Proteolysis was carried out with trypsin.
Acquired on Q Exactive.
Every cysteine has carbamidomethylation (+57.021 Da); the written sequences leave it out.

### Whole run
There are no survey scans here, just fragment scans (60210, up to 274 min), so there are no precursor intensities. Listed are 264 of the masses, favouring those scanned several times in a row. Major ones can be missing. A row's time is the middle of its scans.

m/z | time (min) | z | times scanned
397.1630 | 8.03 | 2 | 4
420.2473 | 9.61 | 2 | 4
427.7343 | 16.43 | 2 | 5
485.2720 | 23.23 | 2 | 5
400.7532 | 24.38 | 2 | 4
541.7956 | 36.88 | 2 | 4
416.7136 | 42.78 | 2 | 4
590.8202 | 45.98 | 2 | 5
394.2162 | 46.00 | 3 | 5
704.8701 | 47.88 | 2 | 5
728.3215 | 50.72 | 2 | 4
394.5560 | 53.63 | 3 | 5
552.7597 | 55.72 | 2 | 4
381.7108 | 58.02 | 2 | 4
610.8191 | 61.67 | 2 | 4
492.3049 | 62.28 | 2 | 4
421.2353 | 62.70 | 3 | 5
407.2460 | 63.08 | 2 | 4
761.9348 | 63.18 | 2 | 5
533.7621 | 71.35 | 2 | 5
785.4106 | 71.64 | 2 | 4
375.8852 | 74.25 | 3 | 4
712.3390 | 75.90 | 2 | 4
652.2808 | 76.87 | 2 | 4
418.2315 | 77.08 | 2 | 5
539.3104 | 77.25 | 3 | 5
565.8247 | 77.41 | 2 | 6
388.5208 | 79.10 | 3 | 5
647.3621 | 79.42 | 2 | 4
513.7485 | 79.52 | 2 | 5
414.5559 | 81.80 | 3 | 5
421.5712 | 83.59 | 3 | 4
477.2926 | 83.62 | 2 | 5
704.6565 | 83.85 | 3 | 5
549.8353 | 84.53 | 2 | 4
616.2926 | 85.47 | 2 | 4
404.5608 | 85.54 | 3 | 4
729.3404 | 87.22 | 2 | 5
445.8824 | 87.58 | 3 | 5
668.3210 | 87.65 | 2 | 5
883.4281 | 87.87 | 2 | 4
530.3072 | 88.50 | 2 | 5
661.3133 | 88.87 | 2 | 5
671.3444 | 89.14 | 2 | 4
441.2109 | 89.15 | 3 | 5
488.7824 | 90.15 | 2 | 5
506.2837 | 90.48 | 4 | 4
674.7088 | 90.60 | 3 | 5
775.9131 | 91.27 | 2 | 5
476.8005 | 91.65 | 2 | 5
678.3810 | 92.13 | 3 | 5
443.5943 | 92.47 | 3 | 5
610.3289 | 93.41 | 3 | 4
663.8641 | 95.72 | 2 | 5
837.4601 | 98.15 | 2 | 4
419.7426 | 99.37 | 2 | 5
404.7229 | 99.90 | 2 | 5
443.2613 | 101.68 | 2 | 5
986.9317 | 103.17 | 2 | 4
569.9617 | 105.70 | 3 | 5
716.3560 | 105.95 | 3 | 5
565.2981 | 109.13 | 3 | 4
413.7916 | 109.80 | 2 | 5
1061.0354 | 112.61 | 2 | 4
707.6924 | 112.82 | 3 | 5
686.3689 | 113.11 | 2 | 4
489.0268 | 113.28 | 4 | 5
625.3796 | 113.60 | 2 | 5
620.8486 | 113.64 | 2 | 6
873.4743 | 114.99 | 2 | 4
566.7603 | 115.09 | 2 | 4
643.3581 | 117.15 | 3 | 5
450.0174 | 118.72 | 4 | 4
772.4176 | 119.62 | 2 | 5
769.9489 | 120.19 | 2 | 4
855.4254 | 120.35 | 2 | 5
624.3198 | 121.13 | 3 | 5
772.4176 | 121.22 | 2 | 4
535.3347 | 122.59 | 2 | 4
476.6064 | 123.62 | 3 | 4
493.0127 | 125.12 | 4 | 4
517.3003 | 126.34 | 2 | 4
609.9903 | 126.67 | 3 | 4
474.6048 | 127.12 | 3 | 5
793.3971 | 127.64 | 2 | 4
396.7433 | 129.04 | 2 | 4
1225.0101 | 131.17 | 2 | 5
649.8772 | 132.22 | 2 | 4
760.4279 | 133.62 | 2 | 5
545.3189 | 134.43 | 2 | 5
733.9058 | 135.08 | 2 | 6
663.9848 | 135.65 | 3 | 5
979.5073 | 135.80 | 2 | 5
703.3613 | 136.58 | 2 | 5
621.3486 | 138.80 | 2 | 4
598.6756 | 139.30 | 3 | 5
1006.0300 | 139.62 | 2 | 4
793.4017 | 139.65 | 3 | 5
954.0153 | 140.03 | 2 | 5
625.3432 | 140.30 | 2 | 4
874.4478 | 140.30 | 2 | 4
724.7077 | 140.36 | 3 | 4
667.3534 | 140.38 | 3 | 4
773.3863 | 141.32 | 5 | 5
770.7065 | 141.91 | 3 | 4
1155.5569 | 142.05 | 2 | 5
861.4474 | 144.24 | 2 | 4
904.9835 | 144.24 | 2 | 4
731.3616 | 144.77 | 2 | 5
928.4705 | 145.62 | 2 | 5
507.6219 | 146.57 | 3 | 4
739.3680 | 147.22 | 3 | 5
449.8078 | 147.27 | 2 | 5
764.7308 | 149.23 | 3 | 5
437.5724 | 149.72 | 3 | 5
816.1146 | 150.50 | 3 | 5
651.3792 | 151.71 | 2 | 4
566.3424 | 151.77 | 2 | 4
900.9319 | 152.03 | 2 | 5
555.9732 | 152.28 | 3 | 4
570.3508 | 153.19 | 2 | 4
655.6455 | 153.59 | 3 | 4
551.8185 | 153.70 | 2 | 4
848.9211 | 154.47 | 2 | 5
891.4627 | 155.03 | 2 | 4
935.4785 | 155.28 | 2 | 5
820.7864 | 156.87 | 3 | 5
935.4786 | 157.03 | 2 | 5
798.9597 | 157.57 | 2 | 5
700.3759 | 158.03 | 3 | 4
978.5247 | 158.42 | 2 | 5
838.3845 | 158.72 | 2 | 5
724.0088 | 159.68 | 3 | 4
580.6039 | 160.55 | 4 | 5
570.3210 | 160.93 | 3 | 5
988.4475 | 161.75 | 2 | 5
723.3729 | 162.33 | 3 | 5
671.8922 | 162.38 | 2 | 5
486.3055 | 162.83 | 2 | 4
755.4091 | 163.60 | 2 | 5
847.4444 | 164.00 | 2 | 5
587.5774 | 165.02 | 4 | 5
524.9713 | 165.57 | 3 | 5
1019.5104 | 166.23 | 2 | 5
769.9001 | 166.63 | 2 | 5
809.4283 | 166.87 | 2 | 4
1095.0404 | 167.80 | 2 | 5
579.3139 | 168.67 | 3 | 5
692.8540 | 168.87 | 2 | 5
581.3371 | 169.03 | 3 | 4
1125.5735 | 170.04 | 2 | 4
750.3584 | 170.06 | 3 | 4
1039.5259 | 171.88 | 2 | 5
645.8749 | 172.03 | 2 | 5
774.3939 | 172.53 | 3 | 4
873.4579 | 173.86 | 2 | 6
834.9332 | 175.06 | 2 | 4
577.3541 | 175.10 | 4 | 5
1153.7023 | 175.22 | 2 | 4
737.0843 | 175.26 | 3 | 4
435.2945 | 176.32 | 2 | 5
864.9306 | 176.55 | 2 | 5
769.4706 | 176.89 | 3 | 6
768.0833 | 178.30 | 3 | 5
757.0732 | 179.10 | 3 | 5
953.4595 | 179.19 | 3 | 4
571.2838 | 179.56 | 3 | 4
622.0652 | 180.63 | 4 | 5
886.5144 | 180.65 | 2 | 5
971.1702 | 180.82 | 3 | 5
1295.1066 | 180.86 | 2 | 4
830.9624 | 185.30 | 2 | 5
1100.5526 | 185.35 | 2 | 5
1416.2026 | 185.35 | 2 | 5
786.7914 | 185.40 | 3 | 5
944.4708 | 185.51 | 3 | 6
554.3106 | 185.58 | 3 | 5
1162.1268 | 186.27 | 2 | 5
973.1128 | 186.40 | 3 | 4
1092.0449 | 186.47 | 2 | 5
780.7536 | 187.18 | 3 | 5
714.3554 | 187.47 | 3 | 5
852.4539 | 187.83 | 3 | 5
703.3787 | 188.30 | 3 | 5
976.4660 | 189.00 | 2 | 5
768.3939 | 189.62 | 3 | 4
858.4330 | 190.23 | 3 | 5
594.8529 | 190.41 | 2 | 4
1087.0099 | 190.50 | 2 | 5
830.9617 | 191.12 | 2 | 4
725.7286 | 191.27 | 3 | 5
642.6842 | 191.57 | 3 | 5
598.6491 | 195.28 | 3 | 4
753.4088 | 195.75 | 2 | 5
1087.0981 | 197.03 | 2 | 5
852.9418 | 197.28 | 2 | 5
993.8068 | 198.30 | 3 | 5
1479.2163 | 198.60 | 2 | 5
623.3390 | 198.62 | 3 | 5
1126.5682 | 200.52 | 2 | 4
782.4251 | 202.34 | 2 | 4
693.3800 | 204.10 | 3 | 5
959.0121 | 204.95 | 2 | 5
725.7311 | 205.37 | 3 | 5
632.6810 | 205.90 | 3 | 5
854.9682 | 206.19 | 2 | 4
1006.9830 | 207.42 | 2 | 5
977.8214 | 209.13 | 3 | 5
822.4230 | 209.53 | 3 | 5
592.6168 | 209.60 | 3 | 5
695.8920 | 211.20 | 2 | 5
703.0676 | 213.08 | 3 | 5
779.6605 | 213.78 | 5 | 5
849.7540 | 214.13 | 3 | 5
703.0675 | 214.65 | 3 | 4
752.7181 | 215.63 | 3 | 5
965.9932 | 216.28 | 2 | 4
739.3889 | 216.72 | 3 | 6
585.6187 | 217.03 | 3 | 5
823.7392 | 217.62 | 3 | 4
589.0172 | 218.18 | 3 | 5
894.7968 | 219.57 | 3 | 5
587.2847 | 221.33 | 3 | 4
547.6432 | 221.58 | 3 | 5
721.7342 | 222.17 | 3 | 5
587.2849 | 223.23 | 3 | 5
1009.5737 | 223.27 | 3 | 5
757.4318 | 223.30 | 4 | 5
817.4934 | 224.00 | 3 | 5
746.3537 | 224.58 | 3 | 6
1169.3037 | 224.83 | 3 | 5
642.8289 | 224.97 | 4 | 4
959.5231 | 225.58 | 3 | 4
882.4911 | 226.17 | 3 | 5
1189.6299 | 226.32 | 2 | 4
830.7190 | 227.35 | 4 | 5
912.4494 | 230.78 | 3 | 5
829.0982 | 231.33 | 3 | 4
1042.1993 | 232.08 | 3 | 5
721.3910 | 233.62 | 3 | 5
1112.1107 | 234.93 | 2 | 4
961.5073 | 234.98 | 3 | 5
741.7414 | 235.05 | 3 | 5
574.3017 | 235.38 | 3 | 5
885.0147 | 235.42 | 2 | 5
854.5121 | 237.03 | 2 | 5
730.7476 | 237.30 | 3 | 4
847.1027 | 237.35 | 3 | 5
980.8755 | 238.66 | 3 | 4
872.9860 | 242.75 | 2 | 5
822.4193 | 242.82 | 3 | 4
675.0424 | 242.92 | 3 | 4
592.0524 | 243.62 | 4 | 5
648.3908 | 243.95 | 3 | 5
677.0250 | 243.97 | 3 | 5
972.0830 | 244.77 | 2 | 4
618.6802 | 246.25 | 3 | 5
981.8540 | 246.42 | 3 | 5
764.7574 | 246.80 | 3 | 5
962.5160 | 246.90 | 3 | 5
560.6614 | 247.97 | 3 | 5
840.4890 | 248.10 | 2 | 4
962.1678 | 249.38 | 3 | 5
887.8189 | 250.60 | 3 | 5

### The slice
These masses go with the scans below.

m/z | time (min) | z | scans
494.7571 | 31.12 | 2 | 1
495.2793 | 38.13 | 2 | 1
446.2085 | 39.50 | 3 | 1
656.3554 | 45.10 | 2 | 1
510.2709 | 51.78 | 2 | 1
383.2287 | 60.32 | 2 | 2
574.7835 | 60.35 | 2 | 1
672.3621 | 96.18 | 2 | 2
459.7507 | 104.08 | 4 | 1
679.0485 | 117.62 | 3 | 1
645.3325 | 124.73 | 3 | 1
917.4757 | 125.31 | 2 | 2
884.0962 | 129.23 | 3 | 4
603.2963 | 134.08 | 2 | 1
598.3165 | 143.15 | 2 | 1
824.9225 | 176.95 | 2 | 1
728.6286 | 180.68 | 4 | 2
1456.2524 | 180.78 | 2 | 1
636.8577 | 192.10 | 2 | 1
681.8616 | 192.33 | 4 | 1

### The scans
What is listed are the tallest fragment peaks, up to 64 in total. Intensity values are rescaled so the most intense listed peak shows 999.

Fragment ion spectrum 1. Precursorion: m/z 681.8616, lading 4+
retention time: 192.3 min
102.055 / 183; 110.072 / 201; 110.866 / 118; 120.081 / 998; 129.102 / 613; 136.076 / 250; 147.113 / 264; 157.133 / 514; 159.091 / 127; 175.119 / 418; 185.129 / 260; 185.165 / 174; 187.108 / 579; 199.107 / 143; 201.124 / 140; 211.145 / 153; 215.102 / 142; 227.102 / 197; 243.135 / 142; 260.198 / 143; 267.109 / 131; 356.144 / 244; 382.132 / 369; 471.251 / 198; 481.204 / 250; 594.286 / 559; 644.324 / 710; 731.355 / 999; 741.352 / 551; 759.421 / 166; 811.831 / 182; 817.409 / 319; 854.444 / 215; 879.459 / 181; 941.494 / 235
Annotation: a1 (102.055); immonium H (110.072); immonium F (120.081); y1-H2O (129.102); y1 (147.113); DV-CO internal (187.108); EP-CO internal (199.107); y2-NH3 (201.124); PL internal (211.145); DV internal (215.102); EP internal (227.102); b2 (267.109); PEE internal (356.144); b3 (382.132); y9 2+ (471.251); b4 (481.204); b5 (594.286); y6 (644.324); y7 (731.355); b6 (741.352); b7 (854.444); y16 2+ (879.459); y9 (941.494)
Match: EHDVLFLLSIRPSFEPLSPEEAAK
Estimated confidence: good, 90%

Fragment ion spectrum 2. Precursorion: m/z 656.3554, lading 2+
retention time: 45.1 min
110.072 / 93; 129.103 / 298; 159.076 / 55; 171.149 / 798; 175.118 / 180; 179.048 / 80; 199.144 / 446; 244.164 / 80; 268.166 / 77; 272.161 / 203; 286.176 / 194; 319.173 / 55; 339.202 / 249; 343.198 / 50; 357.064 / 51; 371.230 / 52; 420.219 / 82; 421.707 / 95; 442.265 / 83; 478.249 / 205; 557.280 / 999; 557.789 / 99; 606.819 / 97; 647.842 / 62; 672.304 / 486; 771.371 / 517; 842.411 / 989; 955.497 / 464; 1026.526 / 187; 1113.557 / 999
Annotation: immonium H (110.072); SA internal (159.076); a2 (171.149); y1 (175.118); b2 (199.144); b3-H2O (268.166); SAL internal (272.161); b3 (286.176); y3 (319.173); b4-H2O (339.202); SALA internal (343.198); VSAL internal (371.230); y4 (420.219); y8 2+ (421.707); y9 2+ (478.249); y5 (557.280); y12 2+ (606.819); p-NH3 2+ (647.842); y6 (672.304); y7 (771.371); y8 (842.411); y9 (955.497); y10 (1026.526); y11 (1113.557)
Match: VVSALAVDHTGSR
Estimated confidence: firm, 99%

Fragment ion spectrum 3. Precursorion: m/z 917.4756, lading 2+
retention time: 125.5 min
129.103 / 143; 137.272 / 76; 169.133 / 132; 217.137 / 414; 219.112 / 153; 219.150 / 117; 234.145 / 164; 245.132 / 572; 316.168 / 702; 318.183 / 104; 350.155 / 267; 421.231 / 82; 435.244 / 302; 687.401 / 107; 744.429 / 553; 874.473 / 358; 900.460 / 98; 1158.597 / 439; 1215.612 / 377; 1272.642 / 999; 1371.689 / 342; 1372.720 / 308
Annotation: y1-H2O (129.103); a2 (217.137); AF internal (219.112); y2 (234.145); b2 (245.132); b3 (316.168); AFV internal (318.183); MAF internal (350.155); y7 (687.401); y8 (744.429); y12 (1158.597); y13 (1215.612); y14 (1272.642)
Match: IMAFVGGPSTEGPGSIVSK
Estimated confidence: firm, 99%

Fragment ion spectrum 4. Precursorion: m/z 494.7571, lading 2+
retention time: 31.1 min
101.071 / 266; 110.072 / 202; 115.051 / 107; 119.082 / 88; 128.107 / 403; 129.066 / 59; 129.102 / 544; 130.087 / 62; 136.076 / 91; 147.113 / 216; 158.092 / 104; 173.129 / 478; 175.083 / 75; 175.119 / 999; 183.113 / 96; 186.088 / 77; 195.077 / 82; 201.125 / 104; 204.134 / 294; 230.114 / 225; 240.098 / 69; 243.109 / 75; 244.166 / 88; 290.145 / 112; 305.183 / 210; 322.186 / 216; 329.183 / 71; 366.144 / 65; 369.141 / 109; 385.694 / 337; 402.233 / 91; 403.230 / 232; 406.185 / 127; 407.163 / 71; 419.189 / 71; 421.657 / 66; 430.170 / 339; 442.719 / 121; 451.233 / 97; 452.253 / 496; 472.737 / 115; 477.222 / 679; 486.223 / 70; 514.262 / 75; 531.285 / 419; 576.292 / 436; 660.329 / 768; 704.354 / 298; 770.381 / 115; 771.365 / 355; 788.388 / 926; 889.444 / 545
Annotation: immonium Q (101.071); y1-NH3 (158.092); a2 (173.129); y1 (175.119); b2-H2O (183.113); b2 (201.125); TQ internal (230.114); y2 (290.145); b3 (329.183); y6-H2O 2+ (385.694); y3 (403.230); y4-NH3 (514.262); y4 (531.285); y5 (660.329); y6-H2O (770.381); y6-NH3 (771.365); y6 (788.388); y7 (889.444)
Match: VTQEQLDR
Estimated confidence: firm, 99%

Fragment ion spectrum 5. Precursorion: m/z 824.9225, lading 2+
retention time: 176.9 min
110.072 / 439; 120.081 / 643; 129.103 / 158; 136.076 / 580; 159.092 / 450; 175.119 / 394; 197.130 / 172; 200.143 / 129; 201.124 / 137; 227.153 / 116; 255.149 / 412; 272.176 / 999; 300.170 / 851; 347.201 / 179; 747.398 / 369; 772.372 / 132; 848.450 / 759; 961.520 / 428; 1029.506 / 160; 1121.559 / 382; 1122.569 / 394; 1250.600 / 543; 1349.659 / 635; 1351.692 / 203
Annotation: immonium W (159.092); y1 (175.119); a2 (272.176); b2 (300.170); y3 (347.201); y7 (747.398); y8 (848.450); y9 (961.520); y10 (1121.559); y10 M+1 (1122.569); y11 (1250.600); y12 (1349.659)
Match: WLVECLTATLDTAR
Estimated confidence: firm, 99%

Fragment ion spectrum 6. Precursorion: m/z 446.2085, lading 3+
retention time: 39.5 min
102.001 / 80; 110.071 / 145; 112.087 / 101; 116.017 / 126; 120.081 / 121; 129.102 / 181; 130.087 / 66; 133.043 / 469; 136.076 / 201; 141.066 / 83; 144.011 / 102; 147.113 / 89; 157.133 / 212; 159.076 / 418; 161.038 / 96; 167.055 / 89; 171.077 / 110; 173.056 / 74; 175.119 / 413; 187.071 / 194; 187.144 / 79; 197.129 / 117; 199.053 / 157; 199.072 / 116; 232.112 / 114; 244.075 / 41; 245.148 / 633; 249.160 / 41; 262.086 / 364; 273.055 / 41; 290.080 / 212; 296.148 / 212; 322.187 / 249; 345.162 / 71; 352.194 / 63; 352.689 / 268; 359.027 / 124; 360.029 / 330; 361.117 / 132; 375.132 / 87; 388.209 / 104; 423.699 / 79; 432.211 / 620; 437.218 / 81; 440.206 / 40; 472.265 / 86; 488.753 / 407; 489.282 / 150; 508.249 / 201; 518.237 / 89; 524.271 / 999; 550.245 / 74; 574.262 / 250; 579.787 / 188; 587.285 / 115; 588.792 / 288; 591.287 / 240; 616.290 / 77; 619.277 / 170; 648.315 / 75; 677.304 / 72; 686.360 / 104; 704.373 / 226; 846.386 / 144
Annotation: immonium R-NH3 (112.087); a1 (133.043); GT-H2O internal (141.066); GT internal (159.076); DG internal (173.056); y1 (175.119); y4 2+ (245.148); a2 (262.086); b2 (290.080); y6 2+ (352.194); b3 (361.117); CVD internal (375.132); y7-NH3 2+ (423.699); y7 2+ (432.211); p-H2O 3+ (440.206); y4-NH3 (472.265); y8 2+ (488.753); y9 2+ (524.271); y10-H2O 2+ (579.787); y5-NH3 (587.285); y10 2+ (588.792); y6-NH3 (686.360); y7-NH3 (846.386)
Match: CEAICVDGTRR
Estimated confidence: firm, 99%

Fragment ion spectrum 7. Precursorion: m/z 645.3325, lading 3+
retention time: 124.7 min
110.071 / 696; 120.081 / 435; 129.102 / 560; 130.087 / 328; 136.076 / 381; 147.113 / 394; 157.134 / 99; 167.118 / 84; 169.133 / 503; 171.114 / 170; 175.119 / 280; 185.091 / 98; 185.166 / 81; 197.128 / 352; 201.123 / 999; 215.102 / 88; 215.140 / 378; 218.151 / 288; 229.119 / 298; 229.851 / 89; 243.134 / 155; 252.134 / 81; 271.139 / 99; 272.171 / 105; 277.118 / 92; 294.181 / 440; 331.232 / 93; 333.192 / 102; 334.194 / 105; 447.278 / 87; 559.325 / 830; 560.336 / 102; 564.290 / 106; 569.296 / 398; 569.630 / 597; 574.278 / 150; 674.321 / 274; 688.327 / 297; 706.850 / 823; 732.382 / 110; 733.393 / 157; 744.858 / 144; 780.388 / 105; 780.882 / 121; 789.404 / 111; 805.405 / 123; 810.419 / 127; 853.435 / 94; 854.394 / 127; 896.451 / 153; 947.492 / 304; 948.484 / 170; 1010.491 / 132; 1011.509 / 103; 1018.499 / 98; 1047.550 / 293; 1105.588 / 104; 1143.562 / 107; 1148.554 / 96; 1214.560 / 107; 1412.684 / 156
Annotation: immonium H (110.071); immonium F (120.081); y1-H2O (129.102); y1-NH3 (130.087); y1 (147.113); PV-CO internal (169.133); PV internal (197.128); a2 (201.123); y2 (218.151); b2 (229.119); FE internal (277.118); PPV internal (294.181); y3 (331.232); y5 (559.325); y16 3+ (569.296); y16 3+ M+1 (569.630); b13 2+ (688.327); y13 2+ (706.850); y7 (810.419); y16 2+ (853.435); y10 (1143.562); y13 (1412.684)
Match: DLPPVPTAGFENHPMLAK
Estimated confidence: good, 90%

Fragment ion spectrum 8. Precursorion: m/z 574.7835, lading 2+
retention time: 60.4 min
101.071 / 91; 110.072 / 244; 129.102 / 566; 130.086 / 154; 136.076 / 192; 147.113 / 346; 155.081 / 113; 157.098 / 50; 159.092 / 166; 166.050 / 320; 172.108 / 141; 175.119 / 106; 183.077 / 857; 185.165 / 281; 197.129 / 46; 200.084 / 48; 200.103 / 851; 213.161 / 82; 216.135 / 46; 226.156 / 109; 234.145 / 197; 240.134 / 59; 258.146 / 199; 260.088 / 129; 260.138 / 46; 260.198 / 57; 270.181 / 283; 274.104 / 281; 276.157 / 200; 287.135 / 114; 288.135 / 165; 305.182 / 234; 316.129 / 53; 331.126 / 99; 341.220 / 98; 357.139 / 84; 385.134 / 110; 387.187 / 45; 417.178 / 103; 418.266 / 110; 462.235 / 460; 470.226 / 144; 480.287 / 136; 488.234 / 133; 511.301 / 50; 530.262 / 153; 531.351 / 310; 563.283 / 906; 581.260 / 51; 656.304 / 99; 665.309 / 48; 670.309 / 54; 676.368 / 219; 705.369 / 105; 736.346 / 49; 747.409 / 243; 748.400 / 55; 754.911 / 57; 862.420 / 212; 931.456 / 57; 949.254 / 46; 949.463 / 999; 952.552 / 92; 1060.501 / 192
Annotation: immonium Q (101.071); y1-H2O (129.102); y1-NH3 (130.086); y1 (147.113); immonium W (159.092); a2 (172.108); b2-NH3 (183.077); b2 (200.103); y2-H2O (258.146); TW-CO internal (260.138); SDA internal (274.104); y2 (276.157); b3 (287.135); TW internal (288.135); WE internal (316.129); QSD internal (331.126); b4-NH3 (385.134); SDAI internal (387.187); TWE internal (417.178); y3 (462.235); y9-H2O 2+ (530.262); y4 (563.283); b7-NH3 (670.309); y5 (676.368); y6 (747.409); y8-H2O (931.456); y8 (949.463); y9-NH3 (1060.501)
Match: AQSDAITWEK
Estimated confidence: firm, 99%

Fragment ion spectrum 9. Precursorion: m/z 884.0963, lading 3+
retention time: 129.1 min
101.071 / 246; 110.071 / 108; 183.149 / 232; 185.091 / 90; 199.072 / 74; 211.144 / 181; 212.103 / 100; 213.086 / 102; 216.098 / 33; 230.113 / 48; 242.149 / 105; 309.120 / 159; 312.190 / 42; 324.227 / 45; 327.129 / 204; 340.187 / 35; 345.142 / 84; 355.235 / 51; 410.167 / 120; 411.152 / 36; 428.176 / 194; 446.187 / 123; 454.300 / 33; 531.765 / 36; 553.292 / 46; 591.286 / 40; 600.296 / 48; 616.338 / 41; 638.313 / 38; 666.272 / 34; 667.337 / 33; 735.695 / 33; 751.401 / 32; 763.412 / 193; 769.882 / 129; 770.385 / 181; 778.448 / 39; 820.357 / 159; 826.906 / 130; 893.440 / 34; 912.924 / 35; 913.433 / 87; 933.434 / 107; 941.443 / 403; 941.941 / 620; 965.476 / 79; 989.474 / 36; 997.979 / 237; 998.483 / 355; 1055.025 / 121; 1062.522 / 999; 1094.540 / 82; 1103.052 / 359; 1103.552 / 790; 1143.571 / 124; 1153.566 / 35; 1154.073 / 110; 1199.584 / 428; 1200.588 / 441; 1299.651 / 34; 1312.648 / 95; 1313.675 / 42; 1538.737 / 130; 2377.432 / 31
Annotation: immonium Q (101.071); immonium H (110.071); PL-CO internal (183.149); PS internal (185.091); b2-H2O (199.072); PL internal (211.144); NP internal (212.103); SQ internal (216.098); QT internal (230.113); TPL internal (312.190); PLL internal (324.227); b3-H2O (327.129); PEL internal (340.187); b3 (345.142); b4-H2O (428.176); b4 (446.187); y10 2+ (531.765); y11-H2O 2+ (591.286); y11 2+ (600.296); y6 (616.338); b6-H2O (638.313); b7-H2O (751.401); y7 (763.412); y14 2+ (769.882); y14 2+ M+1 (770.385); y15 2+ (826.906); y17 2+ (912.924); y18 2+ (941.443); y18 2+ M+1 (941.941); y9 (965.476); y19-NH3 2+ (989.474); y19 2+ (997.979); b10 (998.483); y10 (1062.522); y21-NH3 2+ (1094.540); y21 2+ (1103.052); y21 2+ M+1 (1103.552); y22 2+ (1153.566); y11 (1199.584); y11 M+1 (1200.588); y12 (1312.648); y14 (1538.737)
Match: ESQTPLLGGDNPELHPSDFSGVTPR
Estimated confidence: firm, 99%

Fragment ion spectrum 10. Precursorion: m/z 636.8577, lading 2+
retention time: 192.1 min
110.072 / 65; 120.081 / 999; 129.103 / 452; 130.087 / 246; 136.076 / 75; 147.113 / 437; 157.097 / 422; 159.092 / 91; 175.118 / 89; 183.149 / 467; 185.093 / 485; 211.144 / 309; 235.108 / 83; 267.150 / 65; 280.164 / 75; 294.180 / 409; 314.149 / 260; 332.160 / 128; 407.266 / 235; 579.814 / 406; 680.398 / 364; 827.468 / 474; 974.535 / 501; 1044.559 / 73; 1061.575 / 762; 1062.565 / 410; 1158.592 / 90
Annotation: immonium F (120.081); y1-H2O (129.103); y1-NH3 (130.087); y1 (147.113); PS-CO internal (157.097); a2 (183.149); PS internal (185.093); b2 (211.144); SF internal (235.108); b3-H2O (280.164); y2 (294.180); PSF-H2O internal (314.149); PSF internal (332.160); y3 (407.266); y10 2+ (579.814); y6 (680.398); y7 (827.468); y8 (974.535); y9 (1061.575)
Match: LPSFFSSVLFK with an M+1 precursor
Estimated confidence: firm, 99%

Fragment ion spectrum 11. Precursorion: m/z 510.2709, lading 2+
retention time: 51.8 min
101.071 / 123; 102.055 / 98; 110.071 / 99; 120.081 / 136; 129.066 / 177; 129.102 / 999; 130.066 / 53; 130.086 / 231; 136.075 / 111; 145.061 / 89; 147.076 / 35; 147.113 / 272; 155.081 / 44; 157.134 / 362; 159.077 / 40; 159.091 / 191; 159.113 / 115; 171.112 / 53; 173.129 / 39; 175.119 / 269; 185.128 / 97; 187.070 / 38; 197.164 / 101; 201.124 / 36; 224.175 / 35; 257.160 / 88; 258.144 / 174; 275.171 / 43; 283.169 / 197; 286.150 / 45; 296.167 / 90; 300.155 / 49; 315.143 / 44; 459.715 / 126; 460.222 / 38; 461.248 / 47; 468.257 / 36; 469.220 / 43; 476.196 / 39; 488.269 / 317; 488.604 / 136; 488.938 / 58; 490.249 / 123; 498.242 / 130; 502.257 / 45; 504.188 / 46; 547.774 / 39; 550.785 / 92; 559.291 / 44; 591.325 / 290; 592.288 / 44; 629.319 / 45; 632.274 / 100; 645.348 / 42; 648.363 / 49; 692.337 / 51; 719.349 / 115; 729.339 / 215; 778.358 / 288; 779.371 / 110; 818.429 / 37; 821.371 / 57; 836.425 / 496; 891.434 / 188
Annotation: immonium Q (101.071); immonium E (102.055); y1-H2O (129.102); y1-NH3 (130.086); y1 (147.113); immonium W (159.091); b2-H2O (224.175); y2-H2O (257.160); y2-NH3 (258.144); y2 (275.171); y3 (461.248); b5 (559.291); y4 (592.288); y6 (778.358); y7 (891.434)
Match: KLGEMWQK
Estimated confidence: firm, 99%

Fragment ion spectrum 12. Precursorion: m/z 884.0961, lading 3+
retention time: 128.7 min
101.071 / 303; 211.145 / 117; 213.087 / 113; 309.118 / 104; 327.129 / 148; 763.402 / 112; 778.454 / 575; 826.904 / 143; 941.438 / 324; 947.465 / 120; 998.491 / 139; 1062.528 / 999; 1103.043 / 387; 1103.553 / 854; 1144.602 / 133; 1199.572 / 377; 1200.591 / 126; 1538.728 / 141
The same precursor as scan 9 and at about the same time. The peaks in common include scan 9's b10, y7, y10, y11, y15 2+, y18 2+ and y21 2+.
Annotation: immonium Q (101.071); PL internal (211.145); b3-H2O (327.129); y7 (763.402); y15 2+ (826.904); y18 2+ (941.438); y9-H2O (947.465); b10 (998.491); y10 (1062.528); y21 2+ (1103.043); y21 2+ M+1 (1103.553); y11 (1199.572)
Match: ESQTPLLGGDNPELHPSDFSGVTPR
Estimated confidence: good, 90%

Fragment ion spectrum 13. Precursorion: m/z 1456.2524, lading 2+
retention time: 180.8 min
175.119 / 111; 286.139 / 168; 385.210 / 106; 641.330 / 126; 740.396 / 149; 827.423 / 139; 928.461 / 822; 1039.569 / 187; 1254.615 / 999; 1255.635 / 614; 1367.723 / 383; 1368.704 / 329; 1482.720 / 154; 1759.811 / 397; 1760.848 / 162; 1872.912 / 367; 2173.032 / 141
Annotation: y1 (175.119); b3 (286.139); b4 (385.210); b6 (641.330); b7 (740.396); b8 (827.423); y7 (928.461); b10 (1039.569); y10 (1254.615); y21-NH3 2+ (1255.635); y11 (1367.723); y12 (1482.720); y14 (1759.811); y15 (1872.912)
Match: GIDVQQVSLVINYDLPTQPENYLHR
Estimated confidence: firm, 99%

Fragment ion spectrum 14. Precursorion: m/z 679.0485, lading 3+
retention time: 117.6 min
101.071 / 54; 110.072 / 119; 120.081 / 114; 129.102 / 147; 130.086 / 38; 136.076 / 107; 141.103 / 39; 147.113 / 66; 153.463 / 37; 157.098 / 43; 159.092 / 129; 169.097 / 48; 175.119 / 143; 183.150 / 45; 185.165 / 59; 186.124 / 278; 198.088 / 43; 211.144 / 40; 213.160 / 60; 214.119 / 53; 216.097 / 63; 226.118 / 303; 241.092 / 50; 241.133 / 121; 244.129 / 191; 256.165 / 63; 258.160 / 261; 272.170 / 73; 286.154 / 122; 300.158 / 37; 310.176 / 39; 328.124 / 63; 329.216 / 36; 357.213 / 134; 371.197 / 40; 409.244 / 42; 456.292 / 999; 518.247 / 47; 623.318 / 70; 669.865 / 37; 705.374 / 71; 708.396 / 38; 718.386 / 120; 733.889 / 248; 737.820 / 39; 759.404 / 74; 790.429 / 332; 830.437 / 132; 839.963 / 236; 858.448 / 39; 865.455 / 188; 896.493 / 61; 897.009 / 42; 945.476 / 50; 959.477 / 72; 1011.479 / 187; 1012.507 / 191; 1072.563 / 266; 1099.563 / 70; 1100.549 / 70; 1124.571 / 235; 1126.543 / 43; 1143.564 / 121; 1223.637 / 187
Annotation: PA-CO internal (141.103); PA internal (169.097); y1 (175.119); VI-CO internal (185.165); TN-H2O internal (198.088); VI internal (213.160); TN internal (216.097); b3-H2O (226.118); b3 (244.129); DAI internal (300.158); a4 (329.216); b4 (357.213); y4 (456.292); y12 2+ (669.865); y13 2+ (705.374); y14 2+ (733.889); b16 2+ (790.429); b17-NH3 2+ (830.437); y16 2+ (839.963); b18-H2O 2+ (865.455)
Match: GSVIVIGATNRPDAIDPALR
Estimated confidence: good, 90%

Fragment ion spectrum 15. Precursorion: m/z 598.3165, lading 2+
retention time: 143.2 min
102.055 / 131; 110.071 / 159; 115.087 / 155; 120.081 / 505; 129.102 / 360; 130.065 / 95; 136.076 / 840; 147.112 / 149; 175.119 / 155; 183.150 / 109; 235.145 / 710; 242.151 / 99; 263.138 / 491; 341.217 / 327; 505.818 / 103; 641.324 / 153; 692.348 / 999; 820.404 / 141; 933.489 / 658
Annotation: immonium F (120.081); immonium Y (136.076); y1 (175.119); a2 (235.145); LQ internal (242.151); b2 (263.138); VLQ internal (341.217); y5 (692.348); y6 (820.404); y7 (933.489)
Match: YVLQPFWSR
Estimated confidence: firm, 98%

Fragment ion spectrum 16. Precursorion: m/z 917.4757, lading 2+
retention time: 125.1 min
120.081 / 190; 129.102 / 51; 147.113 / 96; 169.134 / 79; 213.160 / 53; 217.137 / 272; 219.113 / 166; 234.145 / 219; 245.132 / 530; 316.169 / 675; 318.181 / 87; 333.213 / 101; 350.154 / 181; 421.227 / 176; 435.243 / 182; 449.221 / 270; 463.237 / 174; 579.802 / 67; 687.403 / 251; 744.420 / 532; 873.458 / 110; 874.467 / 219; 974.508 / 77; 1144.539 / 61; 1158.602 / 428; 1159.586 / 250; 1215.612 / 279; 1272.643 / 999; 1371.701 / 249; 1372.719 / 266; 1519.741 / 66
Same precursor as scan 3 and at about the same time. Recurring here: scan 3's b2, b3, y2, y7, y8, y12, y13 and y14.
Annotation: immonium F (120.081); y1-H2O (129.102); y1 (147.113); IV internal (213.160); a2 (217.137); AF internal (219.113); y2 (234.145); b2 (245.132); b3 (316.169); AFV internal (318.181); y3 (333.213); MAF internal (350.154); a4 (435.243); MAFV internal (449.221); b4 (463.237); y12 2+ (579.802); y7 (687.403); y8 (744.420); y9 (873.458); y10 (974.508); y12 (1158.602); y13 (1215.612); y14 (1272.643); y15 (1371.701)
Match: IMAFVGGPSTEGPGSIVSK
Estimated confidence: firm, 99%

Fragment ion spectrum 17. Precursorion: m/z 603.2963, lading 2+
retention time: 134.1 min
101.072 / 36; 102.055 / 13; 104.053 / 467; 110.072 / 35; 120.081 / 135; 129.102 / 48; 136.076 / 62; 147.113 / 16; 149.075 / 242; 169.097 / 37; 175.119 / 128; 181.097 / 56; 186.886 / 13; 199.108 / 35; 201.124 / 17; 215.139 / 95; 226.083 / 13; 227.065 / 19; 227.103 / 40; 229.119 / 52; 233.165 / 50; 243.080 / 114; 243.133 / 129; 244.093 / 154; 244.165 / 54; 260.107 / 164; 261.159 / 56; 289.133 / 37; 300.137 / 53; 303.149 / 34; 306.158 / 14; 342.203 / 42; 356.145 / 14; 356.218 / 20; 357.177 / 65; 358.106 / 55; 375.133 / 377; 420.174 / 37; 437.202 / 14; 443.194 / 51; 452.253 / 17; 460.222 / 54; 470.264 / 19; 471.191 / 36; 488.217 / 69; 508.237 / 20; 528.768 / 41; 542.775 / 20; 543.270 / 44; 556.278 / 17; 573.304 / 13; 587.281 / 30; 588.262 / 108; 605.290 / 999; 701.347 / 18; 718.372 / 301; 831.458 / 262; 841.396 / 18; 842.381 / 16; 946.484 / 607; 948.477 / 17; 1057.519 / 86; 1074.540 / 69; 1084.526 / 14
Annotation: immonium Q (101.072); immonium M (104.053); PA internal (169.097); y1 (175.119); DL-CO internal (201.124); DL internal (229.119); b2-NH3 (243.080); QD internal (244.093); b2 (260.107); y2-NH3 (289.133); PAM internal (300.137); y5 2+ (303.149); y2 (306.158); DLL internal (342.203); QDL internal (357.177); b3-NH3 (358.106); b3 (375.133); y3-NH3 (420.174); y3 (437.202); a4 (460.222); QDLL internal (470.264); b4-NH3 (471.191); b4 (488.217); y4 (508.237); y9-H2O 2+ (528.768); y5-NH3 (588.262); y5 (605.290); y6-NH3 (701.347); y6 (718.372); y7 (831.458); y8 (946.484); y9-NH3 (1057.519); y9 (1074.540)
Match: MQDLLPAMMR
Estimated confidence: firm, 99%

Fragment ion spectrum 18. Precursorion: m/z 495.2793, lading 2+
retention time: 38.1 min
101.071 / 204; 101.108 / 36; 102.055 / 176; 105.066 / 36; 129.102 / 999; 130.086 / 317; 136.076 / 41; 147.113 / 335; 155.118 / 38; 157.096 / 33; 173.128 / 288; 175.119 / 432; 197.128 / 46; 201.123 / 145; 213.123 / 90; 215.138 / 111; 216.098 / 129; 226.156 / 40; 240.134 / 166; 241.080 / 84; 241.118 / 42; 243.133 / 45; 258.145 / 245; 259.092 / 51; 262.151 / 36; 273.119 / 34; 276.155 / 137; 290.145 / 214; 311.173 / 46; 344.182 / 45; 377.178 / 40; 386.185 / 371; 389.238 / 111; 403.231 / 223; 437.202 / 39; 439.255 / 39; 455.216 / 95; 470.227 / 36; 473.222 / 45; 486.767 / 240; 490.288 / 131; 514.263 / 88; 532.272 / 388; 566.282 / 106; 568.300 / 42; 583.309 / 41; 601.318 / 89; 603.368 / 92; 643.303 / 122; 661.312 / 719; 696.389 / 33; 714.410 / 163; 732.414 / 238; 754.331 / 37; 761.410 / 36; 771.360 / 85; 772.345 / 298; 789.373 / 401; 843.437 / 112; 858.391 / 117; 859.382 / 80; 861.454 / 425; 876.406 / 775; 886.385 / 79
Annotation: a1 (101.108); immonium E (102.055); y1-H2O (129.102); y1-NH3 (130.086); y1 (147.113); b2-H2O (240.134); b2-NH3 (241.118); b2 (258.145); y2 (276.155); ELT internal (344.182); y3 (389.238); EELT internal (473.222); p-NH3 2+ (486.767); y4 (490.288); b5-H2O (583.309); b5 (601.318); y5 (603.368); b6-H2O (696.389); b6 (714.410); y6 (732.414); b7 (843.437); y7 (861.454)
Match: KEELTLEK
Estimated confidence: firm, 99%

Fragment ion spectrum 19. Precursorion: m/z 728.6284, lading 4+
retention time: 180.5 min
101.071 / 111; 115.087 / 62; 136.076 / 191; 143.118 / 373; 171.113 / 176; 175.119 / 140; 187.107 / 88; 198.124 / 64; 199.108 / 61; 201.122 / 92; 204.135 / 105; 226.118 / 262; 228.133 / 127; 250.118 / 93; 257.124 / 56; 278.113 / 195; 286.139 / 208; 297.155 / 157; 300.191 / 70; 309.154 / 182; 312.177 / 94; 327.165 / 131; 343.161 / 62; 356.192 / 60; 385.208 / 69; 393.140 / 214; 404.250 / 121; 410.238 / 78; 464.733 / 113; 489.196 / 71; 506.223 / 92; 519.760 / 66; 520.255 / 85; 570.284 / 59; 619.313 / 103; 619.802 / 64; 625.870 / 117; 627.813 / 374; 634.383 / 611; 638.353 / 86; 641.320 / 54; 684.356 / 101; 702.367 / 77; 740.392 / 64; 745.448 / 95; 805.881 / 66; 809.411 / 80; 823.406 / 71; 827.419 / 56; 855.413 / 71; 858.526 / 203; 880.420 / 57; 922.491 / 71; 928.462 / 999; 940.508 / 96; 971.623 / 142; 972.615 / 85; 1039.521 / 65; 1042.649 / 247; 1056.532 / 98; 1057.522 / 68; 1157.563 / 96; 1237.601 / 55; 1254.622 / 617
Same neutral mass as scan 13, at another charge and at about the same time. Recurring here: scan 13's b3, b4, b6, b7, b8, y1, y7 and y10.
Annotation: immonium Q (101.071); immonium Y (136.076); a2 (143.118); b2 (171.113); y1 (175.119); VS internal (187.107); QP-CO internal (198.124); PT internal (199.108); SL internal (201.122); QP internal (226.118); VQ internal (228.133); NY-CO internal (250.118); QQ internal (257.124); NY internal (278.113); b3 (286.139); VSL internal (300.191); PTQ-H2O internal (309.154); y2 (312.177); PTQ internal (327.165); DVQ internal (343.161); VQQ internal (356.192); b4 (385.208); NYD internal (393.140); y7 2+ (464.733); INYD internal (506.223); y8-H2O 2+ (519.760); y8-NH3 2+ (520.255); y9-H2O 2+ (570.284); y10 2+ (627.813); b6 (641.320); y11 2+ (684.356); y5 (702.367); b7 (740.392); b8-H2O (809.411); y13 2+ (823.406); b8 (827.419); y14 2+ (880.420); b9-H2O (922.491); y7 (928.462); b9 (940.508); y9 (1157.563); y10-NH3 (1237.601); y10 (1254.622)
Match: GIDVQQVSLVINYDLPTQPENYLHR
Estimated confidence: firm, 99%
Likely also present: TSPQAILDLITVGK/2 at m/z 728.42, with y2 (204.135); y4 (404.250); y7 (745.448); y8 (858.526); y10 (1042.649)

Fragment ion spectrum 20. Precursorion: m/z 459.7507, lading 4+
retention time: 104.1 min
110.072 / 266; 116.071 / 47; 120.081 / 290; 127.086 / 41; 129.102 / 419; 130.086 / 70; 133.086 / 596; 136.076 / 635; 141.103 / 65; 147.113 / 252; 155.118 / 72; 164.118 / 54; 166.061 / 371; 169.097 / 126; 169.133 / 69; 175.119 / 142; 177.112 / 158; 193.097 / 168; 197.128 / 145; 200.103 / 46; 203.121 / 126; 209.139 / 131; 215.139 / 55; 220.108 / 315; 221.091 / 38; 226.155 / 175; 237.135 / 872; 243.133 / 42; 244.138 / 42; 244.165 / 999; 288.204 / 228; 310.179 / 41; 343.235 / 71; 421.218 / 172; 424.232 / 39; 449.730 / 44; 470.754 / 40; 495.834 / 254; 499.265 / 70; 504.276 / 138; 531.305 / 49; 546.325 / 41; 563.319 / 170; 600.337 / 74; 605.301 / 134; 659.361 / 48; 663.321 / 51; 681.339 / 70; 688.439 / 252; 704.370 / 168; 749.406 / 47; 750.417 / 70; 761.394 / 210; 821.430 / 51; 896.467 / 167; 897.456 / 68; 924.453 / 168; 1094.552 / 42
Annotation: immonium H (110.072); y1-H2O (129.102); y1-NH3 (130.086); immonium Y (136.076); y1 (147.113); a2 (209.139); y2-H2O (226.155); b2 (237.135); y2 (244.165); y3 (343.235); b8 2+ (421.218); b9 2+ (470.754); b10 2+ (499.265); y5 (563.319); PALADH internal (605.301); b7 (704.370)
Match: VHPALADHVGYLGYVPK
Estimated confidence: firm, 99%

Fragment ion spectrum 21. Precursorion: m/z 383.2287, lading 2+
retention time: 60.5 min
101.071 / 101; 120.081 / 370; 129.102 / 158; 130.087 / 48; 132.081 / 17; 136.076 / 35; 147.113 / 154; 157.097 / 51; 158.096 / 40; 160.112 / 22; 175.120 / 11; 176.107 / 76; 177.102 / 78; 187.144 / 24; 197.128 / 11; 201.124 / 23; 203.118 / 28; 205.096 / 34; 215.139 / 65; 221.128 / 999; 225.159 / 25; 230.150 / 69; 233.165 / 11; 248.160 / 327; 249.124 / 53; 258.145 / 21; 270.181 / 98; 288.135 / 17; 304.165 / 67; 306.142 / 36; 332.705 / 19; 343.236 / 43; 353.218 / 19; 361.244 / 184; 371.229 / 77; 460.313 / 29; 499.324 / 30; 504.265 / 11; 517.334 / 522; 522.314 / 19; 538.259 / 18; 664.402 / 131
Annotation: immonium F (120.081); y1-H2O (129.102); y1-NH3 (130.087); y1 (147.113); GV internal (157.097); FG-CO internal (177.102); LT-CO internal (187.144); LT-H2O internal (197.128); FG internal (205.096); LT internal (215.139); a2 (221.128); y2-H2O (230.150); y2 (248.160); b2 (249.124); GVL internal (270.181); b3-H2O (288.135); FGV internal (304.165); b3 (306.142); y6 2+ (332.705); y3-H2O (343.236); y3 (361.244); GVLT internal (371.229); y4 (460.313); y5-H2O (499.324); y5 (517.334); y6 (664.402)
Match: TFGVLTK
Estimated confidence: firm, 99%

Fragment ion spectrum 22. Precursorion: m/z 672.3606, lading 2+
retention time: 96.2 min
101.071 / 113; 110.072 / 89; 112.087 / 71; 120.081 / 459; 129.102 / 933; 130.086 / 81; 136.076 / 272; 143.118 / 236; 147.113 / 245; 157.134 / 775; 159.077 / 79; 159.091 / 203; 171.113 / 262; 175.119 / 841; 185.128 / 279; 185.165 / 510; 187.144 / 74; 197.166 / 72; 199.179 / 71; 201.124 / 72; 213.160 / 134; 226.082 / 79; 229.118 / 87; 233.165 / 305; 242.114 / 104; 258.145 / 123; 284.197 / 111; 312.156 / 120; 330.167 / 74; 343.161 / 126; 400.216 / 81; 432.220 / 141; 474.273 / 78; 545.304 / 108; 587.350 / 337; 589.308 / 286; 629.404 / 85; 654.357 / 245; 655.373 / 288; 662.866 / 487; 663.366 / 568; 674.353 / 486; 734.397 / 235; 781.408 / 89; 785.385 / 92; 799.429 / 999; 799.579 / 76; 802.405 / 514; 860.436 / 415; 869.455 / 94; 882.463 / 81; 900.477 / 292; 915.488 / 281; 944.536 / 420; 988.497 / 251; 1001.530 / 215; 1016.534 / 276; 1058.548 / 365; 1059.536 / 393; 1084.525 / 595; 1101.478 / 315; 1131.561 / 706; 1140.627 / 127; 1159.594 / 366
Annotation: immonium Q (101.071); immonium R-NH3 (112.087); y1 (175.119); a2 (185.165); b2 (213.160); LDT-H2O internal (312.156); LDT internal (330.167); y3 (432.220); y4 (545.304); y5 (674.353); b7-H2O (781.408); y6-NH3 (785.385); y6 (802.405); y7 (915.488); y8 (1016.534); y9 (1131.561)
Match: VLDTLQEIQER
Estimated confidence: firm, 99%

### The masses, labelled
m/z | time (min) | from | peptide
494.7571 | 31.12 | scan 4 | VTQEQLDR
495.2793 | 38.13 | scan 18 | KEELTLEK
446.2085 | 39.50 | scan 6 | CEAICVDGTRR
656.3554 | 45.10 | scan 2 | VVSALAVDHTGSR
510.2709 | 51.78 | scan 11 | KLGEMWQK
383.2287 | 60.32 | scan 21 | TFGVLTK
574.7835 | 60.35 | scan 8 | AQSDAITWEK
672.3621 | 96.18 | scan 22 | VLDTLQEIQER
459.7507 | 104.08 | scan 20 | VHPALADHVGYLGYVPK
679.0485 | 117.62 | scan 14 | GSVIVIGATNRPDAIDPALR
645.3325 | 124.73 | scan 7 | DLPPVPTAGFENHPMLAK
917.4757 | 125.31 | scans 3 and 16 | IMAFVGGPSTEGPGSIVSK
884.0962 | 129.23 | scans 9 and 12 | ESQTPLLGGDNPELHPSDFSGVTPR
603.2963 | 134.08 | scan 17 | MQDLLPAMMR
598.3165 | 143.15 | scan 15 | YVLQPFWSR
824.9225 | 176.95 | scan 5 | WLVECLTATLDTAR
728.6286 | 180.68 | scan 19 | GIDVQQVSLVINYDLPTQPENYLHR
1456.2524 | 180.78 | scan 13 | GIDVQQVSLVINYDLPTQPENYLHR
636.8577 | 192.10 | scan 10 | LPSFFSSVLFK with an M+1 precursor
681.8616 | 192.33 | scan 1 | EHDVLFLLSIRPSFEPLSPEEAAK